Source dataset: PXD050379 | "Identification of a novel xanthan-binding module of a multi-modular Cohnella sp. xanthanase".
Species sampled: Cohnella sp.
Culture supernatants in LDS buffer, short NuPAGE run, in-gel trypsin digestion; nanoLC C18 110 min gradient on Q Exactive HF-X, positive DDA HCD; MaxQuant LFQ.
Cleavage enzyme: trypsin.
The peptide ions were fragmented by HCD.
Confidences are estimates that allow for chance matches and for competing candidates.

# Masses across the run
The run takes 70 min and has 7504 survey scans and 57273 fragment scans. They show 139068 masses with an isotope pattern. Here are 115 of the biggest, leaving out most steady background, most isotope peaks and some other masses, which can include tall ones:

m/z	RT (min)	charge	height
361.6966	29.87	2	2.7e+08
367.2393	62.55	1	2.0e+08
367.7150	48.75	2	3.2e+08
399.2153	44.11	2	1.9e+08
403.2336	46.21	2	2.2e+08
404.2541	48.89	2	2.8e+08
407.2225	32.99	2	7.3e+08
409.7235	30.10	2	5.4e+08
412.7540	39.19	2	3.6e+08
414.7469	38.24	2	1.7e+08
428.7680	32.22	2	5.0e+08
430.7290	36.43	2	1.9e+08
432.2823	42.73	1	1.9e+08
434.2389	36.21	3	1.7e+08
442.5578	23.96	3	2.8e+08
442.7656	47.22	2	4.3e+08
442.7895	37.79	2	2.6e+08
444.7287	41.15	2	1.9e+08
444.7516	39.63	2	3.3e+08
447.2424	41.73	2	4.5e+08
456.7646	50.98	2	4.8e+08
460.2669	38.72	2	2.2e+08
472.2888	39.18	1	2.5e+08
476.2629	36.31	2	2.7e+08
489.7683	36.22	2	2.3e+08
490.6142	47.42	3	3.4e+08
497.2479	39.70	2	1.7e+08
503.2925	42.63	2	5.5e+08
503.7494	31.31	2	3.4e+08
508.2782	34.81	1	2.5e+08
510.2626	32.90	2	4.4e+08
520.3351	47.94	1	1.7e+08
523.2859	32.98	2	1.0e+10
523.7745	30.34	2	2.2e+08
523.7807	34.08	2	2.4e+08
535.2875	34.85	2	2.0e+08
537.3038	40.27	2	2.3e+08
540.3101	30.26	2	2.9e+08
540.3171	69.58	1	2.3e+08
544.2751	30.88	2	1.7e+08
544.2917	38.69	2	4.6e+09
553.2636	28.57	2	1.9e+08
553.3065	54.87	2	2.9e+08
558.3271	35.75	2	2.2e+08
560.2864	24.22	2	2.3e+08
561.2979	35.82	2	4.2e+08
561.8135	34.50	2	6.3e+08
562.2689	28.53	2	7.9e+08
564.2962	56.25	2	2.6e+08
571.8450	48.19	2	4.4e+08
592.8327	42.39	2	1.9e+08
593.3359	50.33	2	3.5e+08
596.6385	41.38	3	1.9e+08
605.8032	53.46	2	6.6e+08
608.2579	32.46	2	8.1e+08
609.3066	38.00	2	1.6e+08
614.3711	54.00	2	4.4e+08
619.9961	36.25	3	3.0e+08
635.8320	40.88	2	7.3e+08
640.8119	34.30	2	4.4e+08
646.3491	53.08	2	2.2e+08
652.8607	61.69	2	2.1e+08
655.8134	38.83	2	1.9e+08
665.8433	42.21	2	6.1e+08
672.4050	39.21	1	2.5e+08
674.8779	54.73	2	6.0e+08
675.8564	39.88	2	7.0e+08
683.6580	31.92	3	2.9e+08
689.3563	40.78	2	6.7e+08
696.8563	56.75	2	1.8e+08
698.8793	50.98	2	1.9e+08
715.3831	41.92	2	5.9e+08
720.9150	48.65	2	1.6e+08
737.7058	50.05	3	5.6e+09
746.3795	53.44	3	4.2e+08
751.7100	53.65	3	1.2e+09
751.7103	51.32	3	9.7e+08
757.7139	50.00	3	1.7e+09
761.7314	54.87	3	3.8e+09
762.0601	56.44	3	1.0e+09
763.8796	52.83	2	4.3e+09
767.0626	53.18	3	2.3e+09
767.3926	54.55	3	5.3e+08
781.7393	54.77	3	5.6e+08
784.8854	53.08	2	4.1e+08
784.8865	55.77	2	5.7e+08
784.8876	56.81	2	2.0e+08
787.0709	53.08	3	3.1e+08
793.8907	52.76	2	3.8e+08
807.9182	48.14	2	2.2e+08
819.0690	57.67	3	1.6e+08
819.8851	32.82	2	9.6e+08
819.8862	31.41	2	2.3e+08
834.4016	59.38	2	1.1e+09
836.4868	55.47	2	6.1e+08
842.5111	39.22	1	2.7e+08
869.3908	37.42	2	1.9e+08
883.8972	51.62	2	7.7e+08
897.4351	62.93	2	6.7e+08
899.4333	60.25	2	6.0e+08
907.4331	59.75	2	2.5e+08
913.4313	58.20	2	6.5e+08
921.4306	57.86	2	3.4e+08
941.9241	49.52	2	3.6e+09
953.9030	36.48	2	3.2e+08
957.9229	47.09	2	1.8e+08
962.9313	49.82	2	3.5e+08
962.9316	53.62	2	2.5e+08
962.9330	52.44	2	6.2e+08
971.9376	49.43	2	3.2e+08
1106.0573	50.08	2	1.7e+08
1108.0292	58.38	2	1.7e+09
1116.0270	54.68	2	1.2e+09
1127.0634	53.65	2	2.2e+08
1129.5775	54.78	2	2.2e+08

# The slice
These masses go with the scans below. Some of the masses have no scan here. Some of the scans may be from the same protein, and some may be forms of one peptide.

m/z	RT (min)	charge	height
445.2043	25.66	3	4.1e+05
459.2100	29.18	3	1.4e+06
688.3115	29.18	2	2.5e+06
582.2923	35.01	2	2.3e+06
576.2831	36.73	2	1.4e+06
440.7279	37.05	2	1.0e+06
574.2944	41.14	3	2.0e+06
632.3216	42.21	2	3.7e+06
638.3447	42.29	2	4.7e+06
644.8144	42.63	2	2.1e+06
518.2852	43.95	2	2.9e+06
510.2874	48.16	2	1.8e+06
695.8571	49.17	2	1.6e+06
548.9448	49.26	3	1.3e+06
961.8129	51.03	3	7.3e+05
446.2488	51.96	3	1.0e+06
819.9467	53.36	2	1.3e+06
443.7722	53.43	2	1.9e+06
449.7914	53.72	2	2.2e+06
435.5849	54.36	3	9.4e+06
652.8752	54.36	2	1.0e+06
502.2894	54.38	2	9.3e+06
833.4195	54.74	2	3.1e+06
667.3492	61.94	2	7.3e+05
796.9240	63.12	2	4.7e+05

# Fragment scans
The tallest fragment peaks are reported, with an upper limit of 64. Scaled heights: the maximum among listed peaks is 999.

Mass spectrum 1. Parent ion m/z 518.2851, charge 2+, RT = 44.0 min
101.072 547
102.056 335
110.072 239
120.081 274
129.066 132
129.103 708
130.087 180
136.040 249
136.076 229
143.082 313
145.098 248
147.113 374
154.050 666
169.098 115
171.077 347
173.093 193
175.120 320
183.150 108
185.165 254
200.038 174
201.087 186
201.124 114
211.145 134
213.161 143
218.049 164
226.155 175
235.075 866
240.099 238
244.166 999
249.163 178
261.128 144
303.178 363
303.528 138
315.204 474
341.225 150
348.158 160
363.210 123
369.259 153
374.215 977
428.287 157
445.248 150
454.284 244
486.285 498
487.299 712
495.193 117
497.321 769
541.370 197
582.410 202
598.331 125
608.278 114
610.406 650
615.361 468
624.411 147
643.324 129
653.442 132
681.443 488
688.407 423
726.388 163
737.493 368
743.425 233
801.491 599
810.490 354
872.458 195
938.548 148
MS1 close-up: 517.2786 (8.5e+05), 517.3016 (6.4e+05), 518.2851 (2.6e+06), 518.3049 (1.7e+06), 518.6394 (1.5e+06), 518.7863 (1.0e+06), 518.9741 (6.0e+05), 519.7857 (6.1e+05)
Identified fragments: y1 at 147.113; y2 at 244.166; y3 at 315.204; y4 at 428.287; y5 at 541.370; y6 at 688.407; y7 at 801.491; b2 at 235.075; b3 at 348.158; b4 at 495.193; b5 at 608.278; y1-H2O at 129.103; y1-NH3 at 130.087; y2-H2O at 226.155; y6-CH4SO at 624.411; y7-CH4SO at 737.493; b2-CH4SO at 171.077; prec-CH4SO 2+ at 486.285; int(M[+15.9949]ILA) at 445.248; int(IM[+15.9949]IL) at 487.299
Candidates:
1. SM[+15.9949]IM[+15.9949]ILAPK (very high)
From: Translation initiation factor IF-3 (infC, A0ABT6TK21, Cohnella hashimotonis)

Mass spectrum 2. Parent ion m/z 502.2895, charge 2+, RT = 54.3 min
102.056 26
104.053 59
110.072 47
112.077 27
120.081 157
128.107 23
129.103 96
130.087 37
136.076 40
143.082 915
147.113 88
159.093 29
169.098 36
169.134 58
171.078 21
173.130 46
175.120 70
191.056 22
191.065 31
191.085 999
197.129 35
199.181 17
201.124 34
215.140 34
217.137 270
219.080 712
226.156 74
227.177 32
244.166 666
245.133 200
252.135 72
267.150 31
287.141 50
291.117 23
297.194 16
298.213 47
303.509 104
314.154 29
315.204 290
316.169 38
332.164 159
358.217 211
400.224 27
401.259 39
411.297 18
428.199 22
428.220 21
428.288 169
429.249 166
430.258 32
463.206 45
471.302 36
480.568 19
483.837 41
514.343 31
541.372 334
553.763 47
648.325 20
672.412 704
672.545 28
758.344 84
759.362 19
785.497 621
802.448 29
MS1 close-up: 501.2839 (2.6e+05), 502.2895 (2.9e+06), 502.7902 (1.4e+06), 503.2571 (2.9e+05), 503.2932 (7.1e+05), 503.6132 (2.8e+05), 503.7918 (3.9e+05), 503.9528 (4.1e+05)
Relative to scan 1, this peptide measures about 31.99 Da lighter. Recurring here: scan 1's y1, y2, y3, y4 and y5. Moved by the same mass: that scan's b4 to 463.206.
Identified fragments: y1 at 147.113; y2 at 244.166; y3 at 315.204; y4 at 428.288; y5 at 541.372; y6 at 672.412; y7 at 785.497; b2 at 219.080; b3 at 332.164; b4 at 463.206; y1-H2O at 129.103; y1-NH3 at 130.087; y2-H2O at 226.156; y3-H2O at 297.194; b3-H2O at 314.154; a2 at 191.085; int(AP) at 169.098; int(IL-CO) at 199.181; int(MI-CO) at 217.137; int(IL) at 227.177; int(MI) at 245.133; int(ILA) at 298.213; int(IMI) at 358.217; int(IMIL) at 471.302; imm(M) at 104.053
Candidates:
1. SMIMILAPK (very high)
From: Translation initiation factor IF-3 (infC, A0ABT6TK21, Cohnella hashimotonis)

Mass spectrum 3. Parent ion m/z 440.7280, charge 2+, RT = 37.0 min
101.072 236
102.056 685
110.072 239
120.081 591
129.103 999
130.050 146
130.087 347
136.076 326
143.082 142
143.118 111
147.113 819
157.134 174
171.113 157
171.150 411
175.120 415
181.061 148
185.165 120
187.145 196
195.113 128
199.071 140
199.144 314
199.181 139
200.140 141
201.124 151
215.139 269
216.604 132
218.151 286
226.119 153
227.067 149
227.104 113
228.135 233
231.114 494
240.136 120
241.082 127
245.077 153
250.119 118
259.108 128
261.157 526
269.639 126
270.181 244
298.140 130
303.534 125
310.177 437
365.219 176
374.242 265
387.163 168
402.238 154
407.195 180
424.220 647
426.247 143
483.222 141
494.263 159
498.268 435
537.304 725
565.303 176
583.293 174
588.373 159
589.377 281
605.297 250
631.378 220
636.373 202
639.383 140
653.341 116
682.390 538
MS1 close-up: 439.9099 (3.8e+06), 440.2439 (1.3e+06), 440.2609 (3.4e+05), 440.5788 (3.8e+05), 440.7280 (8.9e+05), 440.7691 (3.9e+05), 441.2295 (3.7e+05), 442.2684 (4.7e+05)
Identified fragments: y1 at 147.113; y2 at 310.177; y3 at 424.220; y4 at 537.304; y5 at 636.373; b2 at 245.077; y1-H2O at 129.103; y1-NH3 at 130.087; y3-NH3 at 407.195; b2-H2O at 227.067; a1 at 102.056; imm(Y) at 136.076
Candidates:
1. EDVLNYK (high)
From: ABC transporter substrate-binding protein (KB449_15430, A0ABT6TI00, Cohnella hashimotonis)

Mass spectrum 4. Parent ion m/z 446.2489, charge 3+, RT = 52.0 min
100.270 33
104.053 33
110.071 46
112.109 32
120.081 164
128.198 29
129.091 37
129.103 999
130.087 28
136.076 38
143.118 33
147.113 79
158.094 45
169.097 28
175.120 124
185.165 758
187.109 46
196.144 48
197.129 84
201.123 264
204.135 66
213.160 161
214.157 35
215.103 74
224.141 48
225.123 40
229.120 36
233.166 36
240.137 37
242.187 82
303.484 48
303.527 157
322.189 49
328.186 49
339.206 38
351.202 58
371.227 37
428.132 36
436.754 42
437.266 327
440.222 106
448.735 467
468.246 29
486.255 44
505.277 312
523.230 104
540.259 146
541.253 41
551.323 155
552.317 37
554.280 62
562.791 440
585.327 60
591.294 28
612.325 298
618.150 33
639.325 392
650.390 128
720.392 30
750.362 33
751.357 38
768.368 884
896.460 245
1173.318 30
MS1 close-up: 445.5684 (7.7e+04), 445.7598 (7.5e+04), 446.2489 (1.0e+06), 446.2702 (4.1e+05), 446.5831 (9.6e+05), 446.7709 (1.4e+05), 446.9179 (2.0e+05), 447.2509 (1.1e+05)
Identified fragments: y1 at 175.120; y2 at 322.189; y3 at 540.259; y4 at 639.325; y5 at 768.368; y6 at 896.460; y6 2+ at 448.735; y7 2+ at 505.277; y8 2+ at 562.791; y9 2+ at 612.325; b2 at 213.160; b3 at 328.186; y1-NH3 at 158.094; y3-NH3 at 523.230; y5-H2O at 750.362; y6-NH3 2+ at 440.222; y8-NH3 2+ at 554.280; a2 at 185.165; int(VD-CO) at 187.109; int(DL-CO) at 201.123; int(VD) at 215.103; int(DL) at 229.120; int(LK) at 242.187; int(LKE) at 371.227; int(DLKE) at 486.255; imm(F) at 120.081
Candidates:
1. IVDLKEVW[+31.9898]FR (high)
From: Translation initiation factor IF-3 (infC, A0ABT6TK21, Cohnella hashimotonis)

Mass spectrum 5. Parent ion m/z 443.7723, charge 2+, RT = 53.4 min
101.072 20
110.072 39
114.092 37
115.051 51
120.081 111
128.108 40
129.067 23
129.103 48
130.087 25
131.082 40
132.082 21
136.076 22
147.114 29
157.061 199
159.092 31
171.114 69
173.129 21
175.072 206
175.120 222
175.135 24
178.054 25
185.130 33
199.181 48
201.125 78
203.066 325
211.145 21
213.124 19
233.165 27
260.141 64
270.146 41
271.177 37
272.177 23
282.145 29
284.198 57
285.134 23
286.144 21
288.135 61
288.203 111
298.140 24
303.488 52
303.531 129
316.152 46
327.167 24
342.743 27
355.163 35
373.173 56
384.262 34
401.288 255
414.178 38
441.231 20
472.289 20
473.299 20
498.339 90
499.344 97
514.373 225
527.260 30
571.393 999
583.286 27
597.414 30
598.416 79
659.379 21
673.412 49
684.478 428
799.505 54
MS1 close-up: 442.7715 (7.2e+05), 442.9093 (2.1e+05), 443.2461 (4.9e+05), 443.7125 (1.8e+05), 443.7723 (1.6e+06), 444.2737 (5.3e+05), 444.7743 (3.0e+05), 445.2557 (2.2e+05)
Identified fragments: y1 at 175.120; y2 at 288.203; y3 at 401.288; y4 at 514.373; y5 at 571.393; y6 at 684.478; y6 2+ at 342.743; y7 at 799.505; b2 at 203.066; b3 at 316.152; b4 at 373.173; y2-NH3 at 271.177; y3-NH3 at 384.262; b3-H2O at 298.140; b4-H2O at 355.163; a2 at 175.072; int(LG) at 171.114; int(LGL) at 284.198
Candidates:
1. SDLGLLLR (very high)
From: Helix-turn-helix domain-containing protein (KB449_14290, A0ABT6TH33, Cohnella hashimotonis)

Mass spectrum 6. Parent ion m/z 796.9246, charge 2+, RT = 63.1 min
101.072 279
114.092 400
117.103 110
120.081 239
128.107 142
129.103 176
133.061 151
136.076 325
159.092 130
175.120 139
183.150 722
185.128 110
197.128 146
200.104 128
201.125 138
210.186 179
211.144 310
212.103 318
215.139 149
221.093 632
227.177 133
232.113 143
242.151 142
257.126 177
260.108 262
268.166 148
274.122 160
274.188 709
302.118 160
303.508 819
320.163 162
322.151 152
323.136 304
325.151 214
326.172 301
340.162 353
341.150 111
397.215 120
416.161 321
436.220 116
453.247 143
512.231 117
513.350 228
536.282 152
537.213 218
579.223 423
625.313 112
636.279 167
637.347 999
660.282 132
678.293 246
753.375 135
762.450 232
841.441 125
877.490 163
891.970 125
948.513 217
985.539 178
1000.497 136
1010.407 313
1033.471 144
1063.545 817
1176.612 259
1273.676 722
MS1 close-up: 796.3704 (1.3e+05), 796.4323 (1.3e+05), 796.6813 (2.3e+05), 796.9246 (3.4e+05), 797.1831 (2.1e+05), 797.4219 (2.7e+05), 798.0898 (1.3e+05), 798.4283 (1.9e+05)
Identified fragments: y1 at 175.120; y2 at 274.188; y4 at 536.282; y6 at 762.450; y7 at 877.490; y8 at 948.513; y9 at 1063.545; y10 at 1176.612; y11 at 1273.676; y11 2+ at 637.347; b2 at 221.093; b3 at 320.163; int(PID) at 326.172; imm(F) at 120.081; imm(Y) at 136.076
Candidates:
1. YGVPIDADLIFDVR (very high)
From: RNase adapter RapZ (rapZ, A0ABT6TPN3, Cohnella hashimotonis)

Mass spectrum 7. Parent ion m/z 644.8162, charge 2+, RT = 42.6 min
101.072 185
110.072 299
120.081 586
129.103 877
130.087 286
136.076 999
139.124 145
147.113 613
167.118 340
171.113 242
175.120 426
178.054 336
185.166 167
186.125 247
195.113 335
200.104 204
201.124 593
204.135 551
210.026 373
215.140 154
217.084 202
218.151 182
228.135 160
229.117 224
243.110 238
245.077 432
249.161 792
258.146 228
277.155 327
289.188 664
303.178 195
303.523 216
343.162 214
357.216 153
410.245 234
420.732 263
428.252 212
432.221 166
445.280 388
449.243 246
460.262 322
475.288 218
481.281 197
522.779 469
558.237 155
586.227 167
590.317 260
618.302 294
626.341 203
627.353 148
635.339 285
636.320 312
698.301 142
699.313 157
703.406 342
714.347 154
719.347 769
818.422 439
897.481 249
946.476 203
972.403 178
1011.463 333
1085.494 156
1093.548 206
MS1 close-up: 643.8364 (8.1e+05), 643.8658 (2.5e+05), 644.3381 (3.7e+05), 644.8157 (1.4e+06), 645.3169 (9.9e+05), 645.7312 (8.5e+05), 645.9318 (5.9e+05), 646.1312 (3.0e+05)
Identified fragments: y1 at 147.113; y6 at 698.301; y9 at 1011.463; b2 at 277.155; b5 at 590.317; y1-H2O at 129.103; y1-NH3 at 130.087; a2 at 249.161; imm(Y) at 136.076
Candidates:
1. YLEAIESGDYK with an M+1 precursor (low)
From: Helix-turn-helix domain-containing protein (KB449_14290, A0ABT6TH33, Cohnella hashimotonis), if the peptide is right

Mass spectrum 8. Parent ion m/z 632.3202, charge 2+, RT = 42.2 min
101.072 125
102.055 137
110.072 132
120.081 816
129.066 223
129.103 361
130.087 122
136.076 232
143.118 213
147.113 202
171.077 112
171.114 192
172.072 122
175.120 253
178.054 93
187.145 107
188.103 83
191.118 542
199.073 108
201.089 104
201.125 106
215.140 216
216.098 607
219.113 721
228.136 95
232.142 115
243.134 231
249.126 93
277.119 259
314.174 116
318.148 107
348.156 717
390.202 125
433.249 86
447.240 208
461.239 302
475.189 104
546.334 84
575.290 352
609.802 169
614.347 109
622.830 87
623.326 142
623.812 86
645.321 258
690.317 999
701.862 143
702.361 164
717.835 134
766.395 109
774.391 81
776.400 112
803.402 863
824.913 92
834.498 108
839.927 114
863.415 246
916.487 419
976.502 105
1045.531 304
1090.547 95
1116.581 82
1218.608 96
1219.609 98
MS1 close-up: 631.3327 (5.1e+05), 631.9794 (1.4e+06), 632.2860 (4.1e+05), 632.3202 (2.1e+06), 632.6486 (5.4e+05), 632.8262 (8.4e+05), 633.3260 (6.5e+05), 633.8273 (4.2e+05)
Identified fragments: y1 at 175.120; y2 at 232.142; y5 at 575.290; y6 at 690.317; y7 at 803.402; y8 at 916.487; y9 at 1045.531; b2 at 219.113; b3 at 348.156; b4 at 461.239; a2 at 191.118; prec-NH3 2+ at 623.812; int(QS-CO) at 188.103; int(AE) at 201.089; int(EL-CO) at 215.140; int(QS) at 216.098; int(EL) at 243.134; int(AEL) at 314.174; imm(Q) at 101.072; imm(E) at 102.055; imm(F) at 120.081
Candidates:
1. FAELIDQSQGR (very high)
From: RNase adapter RapZ (rapZ, A0ABT6TPN3, Cohnella hashimotonis)

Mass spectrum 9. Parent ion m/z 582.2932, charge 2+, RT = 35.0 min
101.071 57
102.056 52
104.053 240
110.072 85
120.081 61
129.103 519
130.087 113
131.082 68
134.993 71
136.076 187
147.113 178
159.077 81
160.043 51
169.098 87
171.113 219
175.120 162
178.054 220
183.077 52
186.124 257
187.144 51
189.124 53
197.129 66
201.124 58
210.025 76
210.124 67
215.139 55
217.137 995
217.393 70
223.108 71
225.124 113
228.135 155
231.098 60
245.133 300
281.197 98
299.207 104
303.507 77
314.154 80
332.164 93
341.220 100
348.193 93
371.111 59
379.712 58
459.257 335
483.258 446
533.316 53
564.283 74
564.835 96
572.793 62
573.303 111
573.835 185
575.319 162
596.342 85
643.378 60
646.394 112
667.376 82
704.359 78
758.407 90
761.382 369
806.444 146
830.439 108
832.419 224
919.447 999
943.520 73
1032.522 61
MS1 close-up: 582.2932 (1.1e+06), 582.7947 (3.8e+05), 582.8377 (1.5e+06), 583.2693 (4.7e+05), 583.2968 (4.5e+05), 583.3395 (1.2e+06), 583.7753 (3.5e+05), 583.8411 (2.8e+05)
Identified fragments: y1 at 175.120; y5 at 575.319; y6 at 704.359; y7 at 761.382; y8 at 832.419; y9 at 919.447; b2 at 245.133; b3 at 332.164; b3-H2O at 314.154; a2 at 217.137; imm(E) at 102.056; imm(M) at 104.053
Candidates:
1. MLSAGETEAVR (very high)
From: RNase adapter RapZ (rapZ, A0ABT6TPN3, Cohnella hashimotonis)

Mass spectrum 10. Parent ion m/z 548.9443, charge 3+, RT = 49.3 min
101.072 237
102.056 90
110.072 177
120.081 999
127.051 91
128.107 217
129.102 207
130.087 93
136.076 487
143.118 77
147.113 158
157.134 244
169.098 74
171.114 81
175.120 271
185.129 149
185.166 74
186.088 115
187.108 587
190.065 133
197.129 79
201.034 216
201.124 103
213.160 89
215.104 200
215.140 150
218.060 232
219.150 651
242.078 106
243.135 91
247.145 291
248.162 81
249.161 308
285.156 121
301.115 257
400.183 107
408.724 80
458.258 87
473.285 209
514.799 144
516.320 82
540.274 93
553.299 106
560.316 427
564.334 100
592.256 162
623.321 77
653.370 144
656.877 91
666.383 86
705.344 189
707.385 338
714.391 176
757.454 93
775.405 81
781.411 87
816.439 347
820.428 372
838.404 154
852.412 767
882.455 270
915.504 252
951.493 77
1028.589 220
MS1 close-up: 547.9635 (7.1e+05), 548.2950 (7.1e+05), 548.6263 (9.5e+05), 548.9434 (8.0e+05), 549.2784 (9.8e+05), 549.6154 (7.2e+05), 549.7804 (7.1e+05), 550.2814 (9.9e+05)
Identified fragments: y1 at 175.120; y4 at 516.320; y5 at 653.370; y6 at 816.439; y6 2+ at 408.724; y7 at 915.504; y7 2+ at 458.258; y8 at 1028.589; y8 2+ at 514.799; y9 2+ at 564.334; y11 2+ at 656.877; y12 2+ at 714.391; b2 at 218.060; a2 at 190.065; int(GQV) at 285.156; int(DGQ) at 301.115; int(DGQV) at 400.183; imm(Q) at 101.072; imm(H) at 110.072; imm(Y) at 136.076
Candidates:
1. GC[+57.0215]DGQVLVYHDLIR (very high)
From: 3-methyl-2-oxobutanoate hydroxymethyltransferase (panB, A0ABT6TFJ8, Cohnella hashimotonis)

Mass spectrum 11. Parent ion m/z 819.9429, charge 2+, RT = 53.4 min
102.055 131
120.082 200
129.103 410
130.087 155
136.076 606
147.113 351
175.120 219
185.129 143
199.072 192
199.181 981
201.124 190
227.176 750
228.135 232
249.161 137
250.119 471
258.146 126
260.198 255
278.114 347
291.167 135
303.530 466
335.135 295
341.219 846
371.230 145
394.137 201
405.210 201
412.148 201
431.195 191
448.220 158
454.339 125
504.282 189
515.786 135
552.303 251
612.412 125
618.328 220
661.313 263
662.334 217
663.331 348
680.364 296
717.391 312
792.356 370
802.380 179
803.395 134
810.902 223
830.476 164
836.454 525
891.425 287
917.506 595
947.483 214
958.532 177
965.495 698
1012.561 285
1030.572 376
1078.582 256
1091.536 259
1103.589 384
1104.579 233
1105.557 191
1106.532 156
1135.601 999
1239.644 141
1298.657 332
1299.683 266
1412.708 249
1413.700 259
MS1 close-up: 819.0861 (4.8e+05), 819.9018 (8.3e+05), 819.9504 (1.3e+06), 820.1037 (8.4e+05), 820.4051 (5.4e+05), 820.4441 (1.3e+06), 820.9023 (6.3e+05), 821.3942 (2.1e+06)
Identified fragments: y1 at 147.113; y2 at 260.198; y4 at 552.303; y5 at 680.364; y7 at 836.454; y8 at 965.495; y9 at 1078.582; y10 at 1135.601; y11 at 1298.657; y12 at 1412.708; b2 at 227.176; b3 at 341.219; b4 at 504.282; y1-H2O at 129.103; y1-NH3 at 130.087; y3-H2O at 371.230; y5-NH3 at 663.331; y8-H2O at 947.483; a2 at 199.181; int(LN) at 228.135; int(NY-CO) at 250.119; int(NY) at 278.114; int(NYG) at 335.135; int(LNYG) at 448.220; imm(E) at 102.055; imm(Y) at 136.076; y12 isotope at 1413.700
Candidates:
1. LLNYGIEGVQYEIK (very high)
From: ABC transporter substrate-binding protein (KB449_15430, A0ABT6TI00, Cohnella hashimotonis)

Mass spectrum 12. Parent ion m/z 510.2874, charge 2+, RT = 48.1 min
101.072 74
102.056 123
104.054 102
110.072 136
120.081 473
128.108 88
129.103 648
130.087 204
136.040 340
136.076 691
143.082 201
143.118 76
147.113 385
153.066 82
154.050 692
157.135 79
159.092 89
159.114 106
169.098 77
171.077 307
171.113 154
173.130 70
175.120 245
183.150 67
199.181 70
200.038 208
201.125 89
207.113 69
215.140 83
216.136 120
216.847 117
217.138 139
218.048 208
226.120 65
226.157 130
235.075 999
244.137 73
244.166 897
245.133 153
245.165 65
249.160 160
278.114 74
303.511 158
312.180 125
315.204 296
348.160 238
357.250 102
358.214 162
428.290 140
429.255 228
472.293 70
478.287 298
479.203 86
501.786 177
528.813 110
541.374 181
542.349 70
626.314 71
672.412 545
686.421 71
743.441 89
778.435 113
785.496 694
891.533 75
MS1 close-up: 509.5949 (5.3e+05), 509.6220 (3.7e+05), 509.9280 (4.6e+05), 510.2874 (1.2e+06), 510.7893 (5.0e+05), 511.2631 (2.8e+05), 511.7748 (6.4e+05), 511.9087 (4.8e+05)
Relative to scan 1, the neutral mass is about 16.00 Da lighter. Shared peaks include that scan's b2, b3, y1, y2, y3, y4 and y5. Moved by the same mass: scan 1's b4 to 479.203, y6 to 672.412, y7 to 785.496.
Identified fragments: y1 at 147.113; y2 at 244.166; y3 at 315.204; y4 at 428.290; y5 at 541.374; y6 at 672.412; y7 at 785.496; b2 at 235.075; b3 at 348.160; b4 at 479.203; y1-H2O at 129.103; y1-NH3 at 130.087; y2-H2O at 226.157; b2-CH4SO at 171.077; prec-CH4SO 2+ at 478.287; int(IMI) at 358.214; int(MILA) at 429.255; imm(M) at 104.054
Candidates:
1. SM[+15.9949]IMILAPK (very high)
From: Translation initiation factor IF-3 (infC, A0ABT6TK21, Cohnella hashimotonis)

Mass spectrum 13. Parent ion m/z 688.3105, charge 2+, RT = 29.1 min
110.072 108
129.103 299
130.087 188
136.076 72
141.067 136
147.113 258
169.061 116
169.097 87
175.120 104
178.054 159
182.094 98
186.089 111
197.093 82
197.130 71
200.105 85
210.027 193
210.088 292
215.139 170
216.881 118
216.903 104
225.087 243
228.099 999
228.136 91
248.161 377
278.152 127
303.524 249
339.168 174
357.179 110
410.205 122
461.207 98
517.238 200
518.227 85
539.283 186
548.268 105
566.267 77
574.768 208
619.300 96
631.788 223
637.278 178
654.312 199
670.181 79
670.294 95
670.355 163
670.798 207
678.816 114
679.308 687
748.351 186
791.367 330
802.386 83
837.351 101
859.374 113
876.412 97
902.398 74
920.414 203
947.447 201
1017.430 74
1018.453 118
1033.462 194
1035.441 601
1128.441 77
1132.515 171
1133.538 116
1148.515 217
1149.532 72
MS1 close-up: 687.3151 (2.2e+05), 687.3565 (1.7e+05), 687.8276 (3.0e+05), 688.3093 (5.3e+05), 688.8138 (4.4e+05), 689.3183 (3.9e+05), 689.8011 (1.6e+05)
Identified fragments: y1 at 147.113; y2 at 248.161; y4 at 539.283; y5 at 654.312; y6 at 791.367; y7 at 920.414; y8 at 1035.441; y8 2+ at 518.227; y9 at 1148.515; y9 2+ at 574.768; y10 2+ at 631.788; b2 at 228.099; y1-H2O at 129.103; y1-NH3 at 130.087; y5-NH3 at 637.278; y7-H2O at 902.398; y8-H2O at 1017.430; b2-H2O at 210.088; a2 at 200.105; prec-H2O 2+ at 679.308; int(NI) at 228.136; imm(H) at 110.072; imm(Y) at 136.076
Candidates:
1. [+42.0106]-ANIDEHDYQTK (high)
From: Translation initiation factor IF-3 (infC, A0ABT6TK21, Cohnella hashimotonis)

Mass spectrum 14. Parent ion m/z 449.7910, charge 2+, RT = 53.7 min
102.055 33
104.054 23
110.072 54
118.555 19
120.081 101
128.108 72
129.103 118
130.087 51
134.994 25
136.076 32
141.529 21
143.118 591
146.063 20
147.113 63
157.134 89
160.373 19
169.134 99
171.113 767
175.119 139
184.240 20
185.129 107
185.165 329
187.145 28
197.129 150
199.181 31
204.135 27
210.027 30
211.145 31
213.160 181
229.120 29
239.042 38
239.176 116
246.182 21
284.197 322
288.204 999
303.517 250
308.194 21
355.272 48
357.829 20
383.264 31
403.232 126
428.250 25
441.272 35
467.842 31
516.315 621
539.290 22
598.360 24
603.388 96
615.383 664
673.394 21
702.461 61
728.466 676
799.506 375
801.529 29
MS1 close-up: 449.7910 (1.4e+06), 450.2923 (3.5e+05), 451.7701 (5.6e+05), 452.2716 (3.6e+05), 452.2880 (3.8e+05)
Identified fragments: y1 at 175.119; y2 at 288.204; y3 at 403.232; y4 at 516.315; y5 at 615.383; y5 2+ at 308.194; y6 at 728.466; y7 at 799.506; b2 at 171.113; b3 at 284.197; b4 at 383.264; y5-NH3 at 598.360; a2 at 143.118; a4 at 355.272; prec-NH3 2+ at 441.272; int(AL-CO) at 157.134; int(AL) at 185.129; int(LV-CO) at 185.165; int(LV) at 213.160; int(ID) at 229.120
Candidates:
1. VALVIDLR (very high)
From: RNase adapter RapZ (rapZ, A0ABT6TPN3, Cohnella hashimotonis)

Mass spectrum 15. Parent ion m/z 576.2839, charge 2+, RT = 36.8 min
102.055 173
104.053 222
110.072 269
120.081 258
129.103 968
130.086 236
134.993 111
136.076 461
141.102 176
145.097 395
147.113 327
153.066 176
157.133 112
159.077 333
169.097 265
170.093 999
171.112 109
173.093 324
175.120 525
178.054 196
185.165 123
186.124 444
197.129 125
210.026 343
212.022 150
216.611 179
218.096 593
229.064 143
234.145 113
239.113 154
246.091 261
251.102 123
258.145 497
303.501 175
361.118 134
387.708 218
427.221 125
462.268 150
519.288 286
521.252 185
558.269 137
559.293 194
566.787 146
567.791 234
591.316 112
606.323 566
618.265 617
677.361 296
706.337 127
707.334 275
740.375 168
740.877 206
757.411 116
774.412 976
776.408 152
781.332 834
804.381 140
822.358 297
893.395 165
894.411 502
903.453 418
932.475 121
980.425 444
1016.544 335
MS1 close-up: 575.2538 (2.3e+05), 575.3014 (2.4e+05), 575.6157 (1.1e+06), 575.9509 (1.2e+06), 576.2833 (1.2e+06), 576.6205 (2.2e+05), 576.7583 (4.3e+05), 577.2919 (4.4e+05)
Identified fragments: no assignments
Candidates: no reliable match

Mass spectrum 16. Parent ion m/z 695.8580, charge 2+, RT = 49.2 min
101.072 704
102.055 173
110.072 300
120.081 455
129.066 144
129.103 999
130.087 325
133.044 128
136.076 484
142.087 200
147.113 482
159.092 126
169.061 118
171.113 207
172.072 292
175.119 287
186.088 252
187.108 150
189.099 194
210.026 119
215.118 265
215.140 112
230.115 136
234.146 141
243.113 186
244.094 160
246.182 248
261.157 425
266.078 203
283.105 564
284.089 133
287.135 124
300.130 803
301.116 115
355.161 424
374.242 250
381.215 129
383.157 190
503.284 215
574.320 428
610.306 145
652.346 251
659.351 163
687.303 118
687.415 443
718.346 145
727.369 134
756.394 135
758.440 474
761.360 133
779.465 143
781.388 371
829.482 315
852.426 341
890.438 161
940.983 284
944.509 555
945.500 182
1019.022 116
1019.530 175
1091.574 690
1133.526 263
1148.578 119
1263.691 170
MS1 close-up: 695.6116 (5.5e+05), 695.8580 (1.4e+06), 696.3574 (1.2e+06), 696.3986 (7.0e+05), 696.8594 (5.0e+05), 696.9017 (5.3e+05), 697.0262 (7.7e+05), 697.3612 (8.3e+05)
Identified fragments: y1 at 147.113; y2 at 261.157; y3 at 374.242; y4 at 503.284; y5 at 574.320; y6 at 687.415; y7 at 758.440; y8 at 829.482; y9 at 944.509; y10 at 1091.574; b2 at 172.072; b3 at 300.130; y1-H2O at 129.103; y1-NH3 at 130.087; b3-NH3 at 283.105; imm(Q) at 101.072; imm(E) at 102.055; imm(F) at 120.081
Candidates:
1. NGQFDAALAEINK (very high)
From: ABC transporter substrate-binding protein (KB449_15430, A0ABT6TI00, Cohnella hashimotonis)

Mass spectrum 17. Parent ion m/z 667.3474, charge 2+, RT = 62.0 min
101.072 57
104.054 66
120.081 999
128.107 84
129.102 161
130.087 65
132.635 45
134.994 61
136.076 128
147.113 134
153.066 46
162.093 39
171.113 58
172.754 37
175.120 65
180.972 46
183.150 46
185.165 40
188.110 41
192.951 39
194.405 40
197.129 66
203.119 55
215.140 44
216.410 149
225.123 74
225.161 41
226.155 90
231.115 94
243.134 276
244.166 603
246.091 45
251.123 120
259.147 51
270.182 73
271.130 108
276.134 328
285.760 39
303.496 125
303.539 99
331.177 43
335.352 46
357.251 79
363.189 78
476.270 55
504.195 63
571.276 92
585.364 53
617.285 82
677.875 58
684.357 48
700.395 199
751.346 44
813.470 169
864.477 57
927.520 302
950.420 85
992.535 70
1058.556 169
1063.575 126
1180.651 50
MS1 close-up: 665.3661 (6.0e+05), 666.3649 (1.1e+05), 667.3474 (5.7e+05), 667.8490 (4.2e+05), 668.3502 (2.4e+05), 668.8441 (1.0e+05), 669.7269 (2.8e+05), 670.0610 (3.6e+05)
Identified fragments: y1 at 147.113; y2 at 244.166; y3 at 357.251; y5 at 585.364; y6 at 700.395; y7 at 813.470; y8 at 927.520; y9 at 1058.556; b3 at 276.134; y1-H2O at 129.102; y1-NH3 at 130.087; y2-H2O at 226.155; b5-NH3 at 504.195; b6-NH3 at 617.285; a2 at 101.072; int(MN) at 246.091; imm(M) at 104.054; imm(F) at 120.081
Candidates:
1. GAFMNLDDLLPK (very high)
From: ABC transporter substrate-binding protein (KB449_15430, A0ABT6TI00, Cohnella hashimotonis)

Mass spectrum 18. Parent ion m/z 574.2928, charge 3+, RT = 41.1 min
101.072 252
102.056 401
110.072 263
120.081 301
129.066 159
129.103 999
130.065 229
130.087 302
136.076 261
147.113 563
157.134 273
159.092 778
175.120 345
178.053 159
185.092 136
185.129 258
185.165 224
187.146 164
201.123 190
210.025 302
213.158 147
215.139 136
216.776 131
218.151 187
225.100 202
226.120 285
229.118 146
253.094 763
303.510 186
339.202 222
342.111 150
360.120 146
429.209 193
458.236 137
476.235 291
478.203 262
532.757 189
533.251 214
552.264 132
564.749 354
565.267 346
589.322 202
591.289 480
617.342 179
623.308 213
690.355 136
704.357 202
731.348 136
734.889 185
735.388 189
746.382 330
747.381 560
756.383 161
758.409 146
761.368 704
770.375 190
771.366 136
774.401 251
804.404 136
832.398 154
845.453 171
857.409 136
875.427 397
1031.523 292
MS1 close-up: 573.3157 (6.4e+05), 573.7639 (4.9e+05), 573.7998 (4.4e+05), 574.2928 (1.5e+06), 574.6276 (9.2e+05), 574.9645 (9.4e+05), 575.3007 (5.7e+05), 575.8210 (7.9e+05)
Identified fragments: y1 at 147.113; y5 at 617.342; y6 at 746.382; y7 at 875.427; y9 at 1031.523; y13 2+ at 734.889; b2 at 253.094; b4 at 478.203; b5 at 591.289; b6 at 690.355; b7 at 747.381; b13 2+ at 731.348; y1-H2O at 129.103; y1-NH3 at 130.087; y7-H2O at 857.409; y7-H2O 2+ at 429.209; a2 at 225.100; int(PQL) at 339.202; imm(Q) at 101.072; imm(E) at 102.056; imm(H) at 110.072; imm(Y) at 136.076; y13 2+ isotope at 735.388
Candidates:
1. DHPQLVGVEEGHYLK (very high)
From: Class I SAM-dependent rRNA methyltransferase (KB449_16775, A0ABT6TIG5, Cohnella hashimotonis)

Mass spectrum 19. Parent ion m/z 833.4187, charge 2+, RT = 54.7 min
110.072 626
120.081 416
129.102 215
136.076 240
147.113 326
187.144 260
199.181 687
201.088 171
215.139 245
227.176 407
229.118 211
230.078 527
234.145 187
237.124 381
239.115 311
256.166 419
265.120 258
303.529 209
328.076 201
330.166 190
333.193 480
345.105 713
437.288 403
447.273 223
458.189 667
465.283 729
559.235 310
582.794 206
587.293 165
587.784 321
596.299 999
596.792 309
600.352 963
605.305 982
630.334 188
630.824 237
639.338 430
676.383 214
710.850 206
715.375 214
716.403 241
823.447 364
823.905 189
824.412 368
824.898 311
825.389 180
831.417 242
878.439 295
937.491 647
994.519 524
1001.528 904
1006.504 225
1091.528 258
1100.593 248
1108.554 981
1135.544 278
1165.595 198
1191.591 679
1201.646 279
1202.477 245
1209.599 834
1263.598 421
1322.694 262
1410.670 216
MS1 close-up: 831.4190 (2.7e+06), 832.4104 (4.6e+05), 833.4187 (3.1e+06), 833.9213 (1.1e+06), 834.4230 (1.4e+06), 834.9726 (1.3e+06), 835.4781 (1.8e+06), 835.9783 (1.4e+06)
Identified fragments: y6 at 716.403; y7 at 831.417; y9 at 1001.528; y10 at 1100.593; y11 at 1201.646; b2 at 265.120; a2 at 237.124; prec-H2O 2+ at 824.412; prec-NH3 2+ at 824.898; imm(Y) at 136.076
Candidates:
1. TYAETVGLDAEEVLR (high)
From: Helix-turn-helix domain-containing protein (KB449_14290, A0ABT6TH33, Cohnella hashimotonis)

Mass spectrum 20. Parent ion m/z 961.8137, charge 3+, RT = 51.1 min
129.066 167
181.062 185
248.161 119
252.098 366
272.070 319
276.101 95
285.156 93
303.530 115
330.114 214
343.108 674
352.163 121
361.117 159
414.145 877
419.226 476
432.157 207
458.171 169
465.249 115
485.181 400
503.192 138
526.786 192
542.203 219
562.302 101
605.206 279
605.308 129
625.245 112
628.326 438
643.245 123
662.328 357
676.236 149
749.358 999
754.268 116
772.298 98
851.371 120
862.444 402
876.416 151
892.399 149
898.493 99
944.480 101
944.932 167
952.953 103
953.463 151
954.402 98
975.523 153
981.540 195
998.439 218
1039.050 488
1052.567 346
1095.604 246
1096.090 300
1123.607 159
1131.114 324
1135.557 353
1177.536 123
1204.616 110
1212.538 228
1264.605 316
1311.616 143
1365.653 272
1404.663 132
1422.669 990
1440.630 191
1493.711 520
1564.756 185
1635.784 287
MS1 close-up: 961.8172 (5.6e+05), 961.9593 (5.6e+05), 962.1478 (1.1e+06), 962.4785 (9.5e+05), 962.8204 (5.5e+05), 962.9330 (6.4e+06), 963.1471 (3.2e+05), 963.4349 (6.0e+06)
Identified fragments: y5 at 628.326; y9 at 1052.567; y9 2+ at 526.786; y10 at 1123.607; y10 2+ at 562.302; y18 2+ at 981.540; y19 2+ at 1039.050; y20 2+ at 1095.604; y21 2+ at 1131.114; y22 2+ at 1204.616; b3-H2O at 330.114; b4-H2O at 458.171; b5-H2O at 605.206; b6-H2O at 676.236; int(NVA) at 285.156
Candidates:
1. EAM[+15.9949]QM[+15.9949]AIDANLDLVNVAPQAKPPVC[+57.0215]R (high)
From: Translation initiation factor IF-3 (infC, A0ABT6TK21, Cohnella hashimotonis)

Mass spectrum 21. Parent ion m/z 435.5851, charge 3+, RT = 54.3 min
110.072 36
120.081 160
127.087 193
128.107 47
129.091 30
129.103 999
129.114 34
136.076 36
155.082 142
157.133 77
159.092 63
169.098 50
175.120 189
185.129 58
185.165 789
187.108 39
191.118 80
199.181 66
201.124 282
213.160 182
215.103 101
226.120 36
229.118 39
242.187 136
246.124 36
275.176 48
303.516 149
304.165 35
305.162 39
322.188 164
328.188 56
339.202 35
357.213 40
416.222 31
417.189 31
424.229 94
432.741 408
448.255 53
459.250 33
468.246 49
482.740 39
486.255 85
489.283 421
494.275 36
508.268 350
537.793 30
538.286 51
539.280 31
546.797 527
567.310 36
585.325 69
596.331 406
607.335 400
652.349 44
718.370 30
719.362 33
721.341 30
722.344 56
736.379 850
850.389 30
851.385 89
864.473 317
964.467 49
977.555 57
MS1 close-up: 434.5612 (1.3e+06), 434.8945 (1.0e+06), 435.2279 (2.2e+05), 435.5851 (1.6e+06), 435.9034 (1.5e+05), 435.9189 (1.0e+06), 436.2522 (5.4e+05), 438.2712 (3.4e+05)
Compared with scan 4, this peptide measures about 31.99 Da lighter. The peaks in common include that scan's b2, b3, y1 and y2. Shifted by that mass, divided by the ion's charge: scan 4's y3 to 508.268, y4 to 607.335, y5 to 736.379, y6 to 864.473, y6 2+ to 432.741.
Identified fragments: y1 at 175.120; y2 at 322.188; y3 at 508.268; y4 at 607.335; y5 at 736.379; y6 at 864.473; y6 2+ at 432.741; y7 at 977.555; y7 2+ at 489.283; y8 2+ at 546.797; y9 2+ at 596.331; b2 at 213.160; b3 at 328.188; y2-NH3 at 305.162; y3-NH3 2+ at 246.124; y5-H2O at 718.370; y6-NH3 2+ at 424.229; y8-H2O 2+ at 537.793; y8-NH3 2+ at 538.286; a2 at 185.165; int(VD-CO) at 187.108; int(DL-CO) at 201.124; int(VD) at 215.103; int(DL) at 229.118; int(LK) at 242.187; int(DLK) at 357.213; int(DLKE) at 486.255; imm(F) at 120.081; imm(R) at 129.114; imm(W) at 159.092
Candidates:
1. IVDLKEVWFR (very high)
From: Translation initiation factor IF-3 (infC, A0ABT6TK21, Cohnella hashimotonis)

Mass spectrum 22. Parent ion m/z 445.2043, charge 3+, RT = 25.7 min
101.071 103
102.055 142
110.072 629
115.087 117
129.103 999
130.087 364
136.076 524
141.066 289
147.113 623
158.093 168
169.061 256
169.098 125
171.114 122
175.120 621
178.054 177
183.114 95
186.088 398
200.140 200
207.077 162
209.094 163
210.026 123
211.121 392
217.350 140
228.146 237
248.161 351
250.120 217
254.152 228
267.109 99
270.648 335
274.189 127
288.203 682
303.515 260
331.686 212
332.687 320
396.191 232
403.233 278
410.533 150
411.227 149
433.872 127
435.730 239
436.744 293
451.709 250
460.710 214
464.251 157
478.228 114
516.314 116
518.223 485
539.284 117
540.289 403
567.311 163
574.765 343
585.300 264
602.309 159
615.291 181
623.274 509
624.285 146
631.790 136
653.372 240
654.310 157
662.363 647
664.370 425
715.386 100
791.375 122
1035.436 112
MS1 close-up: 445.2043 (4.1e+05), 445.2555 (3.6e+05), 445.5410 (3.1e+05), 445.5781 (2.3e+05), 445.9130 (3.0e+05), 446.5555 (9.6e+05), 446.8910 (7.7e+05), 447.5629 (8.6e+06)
Against scan 13, the neutral mass is about 42.02 Da lighter. Recurring here: scan 13's y2, y4, y5, y6, y8, y8 2+, y9 2+ and y10 2+. Shifted by that mass: scan 13's b2 to 186.088.
Identified fragments: y1 at 147.113; y2 at 248.161; y4 at 539.284; y5 at 654.310; y6 at 791.375; y6 2+ at 396.191; y7 2+ at 460.710; y8 at 1035.436; y8 2+ at 518.223; y9 2+ at 574.765; y10 2+ at 631.790; b2 at 186.088; y1-H2O at 129.103; y1-NH3 at 130.087; y7-H2O 2+ at 451.709; y10-NH3 2+ at 623.274; b2-NH3 at 169.061; a2 at 158.093; imm(Q) at 101.071; imm(E) at 102.055; imm(H) at 110.072; imm(Y) at 136.076
Candidates:
1. ANIDEHDYQTK (high)
From: Translation initiation factor IF-3 (infC, A0ABT6TK21, Cohnella hashimotonis)

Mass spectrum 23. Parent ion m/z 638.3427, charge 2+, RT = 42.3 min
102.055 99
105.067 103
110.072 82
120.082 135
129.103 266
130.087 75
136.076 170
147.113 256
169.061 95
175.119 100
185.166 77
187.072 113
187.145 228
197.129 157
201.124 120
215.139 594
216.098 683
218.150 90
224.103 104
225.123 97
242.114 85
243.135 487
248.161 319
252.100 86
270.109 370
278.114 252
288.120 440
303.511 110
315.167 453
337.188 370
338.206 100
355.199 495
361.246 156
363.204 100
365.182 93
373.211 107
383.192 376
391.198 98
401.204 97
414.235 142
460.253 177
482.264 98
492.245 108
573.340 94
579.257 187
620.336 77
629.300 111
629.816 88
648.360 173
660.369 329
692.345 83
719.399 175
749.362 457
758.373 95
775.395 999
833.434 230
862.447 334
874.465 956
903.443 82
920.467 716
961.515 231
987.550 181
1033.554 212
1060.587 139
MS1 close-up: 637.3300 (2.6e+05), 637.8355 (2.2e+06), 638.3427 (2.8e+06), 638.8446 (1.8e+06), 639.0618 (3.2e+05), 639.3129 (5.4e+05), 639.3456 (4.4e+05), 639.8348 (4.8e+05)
Identified fragments: y1 at 147.113; y6 at 579.257; y7 at 692.345; y8 at 749.362; y9 at 862.447; y10 at 961.515; y11 at 1060.587; b2 at 216.098; b3 at 315.167; b4 at 414.235; y1-H2O at 129.103; y1-NH3 at 130.087
Candidates:
1. SQVVIGIGC[+57.0215]TGGK (very high)
From: RNase adapter RapZ (rapZ, A0ABT6TPN3, Cohnella hashimotonis)

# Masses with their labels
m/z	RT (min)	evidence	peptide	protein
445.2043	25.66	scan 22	ANIDEHDYQTK	infC
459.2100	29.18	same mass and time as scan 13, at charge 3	[+42.0106]-ANIDEHDYQTK	infC
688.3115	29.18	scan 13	[+42.0106]-ANIDEHDYQTK	infC
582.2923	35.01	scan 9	MLSAGETEAVR	rapZ
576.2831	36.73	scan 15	unassigned	-
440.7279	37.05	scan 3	EDVLNYK	ABC transporter substrate-binding protein (A0ABT6TI00)
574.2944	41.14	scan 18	DHPQLVGVEEGHYLK	Class I SAM-dependent rRNA methyltransferase (A0ABT6TIG5)
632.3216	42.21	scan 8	FAELIDQSQGR	rapZ
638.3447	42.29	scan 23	SQVVIGIGC[+57.0215]TGGK	rapZ
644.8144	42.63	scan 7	YLEAIESGDYK with an M+1 precursor (only a guess)	Helix-turn-helix domain-containing protein (A0ABT6TH33), if the peptide is right
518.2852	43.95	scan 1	SM[+15.9949]IM[+15.9949]ILAPK	infC
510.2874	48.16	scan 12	SM[+15.9949]IMILAPK	infC
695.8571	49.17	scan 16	NGQFDAALAEINK	ABC transporter substrate-binding protein (A0ABT6TI00)
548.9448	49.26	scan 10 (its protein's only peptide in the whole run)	GC[+57.0215]DGQVLVYHDLIR	panB (rests on one peptide)
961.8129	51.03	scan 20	EAM[+15.9949]QM[+15.9949]AIDANLDLVNVAPQAKPPVC[+57.0215]R	infC
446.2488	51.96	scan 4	IVDLKEVW[+31.9898]FR	infC
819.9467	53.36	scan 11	LLNYGIEGVQYEIK	ABC transporter substrate-binding protein (A0ABT6TI00)
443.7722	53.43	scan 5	SDLGLLLR	Helix-turn-helix domain-containing protein (A0ABT6TH33)
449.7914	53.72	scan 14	VALVIDLR	rapZ
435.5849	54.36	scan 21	IVDLKEVWFR	infC
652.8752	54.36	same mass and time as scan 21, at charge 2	IVDLKEVWFR	infC
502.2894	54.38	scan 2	SMIMILAPK	infC
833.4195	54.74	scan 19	TYAETVGLDAEEVLR	Helix-turn-helix domain-containing protein (A0ABT6TH33)
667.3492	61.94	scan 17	GAFMNLDDLLPK	ABC transporter substrate-binding protein (A0ABT6TI00)
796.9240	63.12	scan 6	YGVPIDADLIFDVR	rapZ

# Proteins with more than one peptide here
- Scans 1, 2, 4, 12, 13, 20, 21 and 22: 4 peptides of Translation initiation factor IF-3 (infC, A0ABT6TK21, Cohnella hashimotonis). These scans cover residues 27-52, 76-96 and 156-164 of its 167 residues.
- Scans 3, 11, 16 and 17: 4 peptides of ABC transporter substrate-binding protein (KB449_15430, A0ABT6TI00, Cohnella hashimotonis). These scans cover residues 78-90, 143-154, 303-309 and 397-410 of its 539 residues.
- Scans 5 and 19: 2 peptides of Helix-turn-helix domain-containing protein (KB449_14290, A0ABT6TH33, Cohnella hashimotonis). These scans cover residues 2-9 and 56-70 of its 290 residues. Scan 7 may belong here too.
- Scans 6, 8, 9, 14 and 23: 5 peptides of RNase adapter RapZ (rapZ, A0ABT6TPN3, Cohnella hashimotonis). These scans cover residues 50-60, 64-71, 184-197, 252-264 and 277-287 of its 299 residues.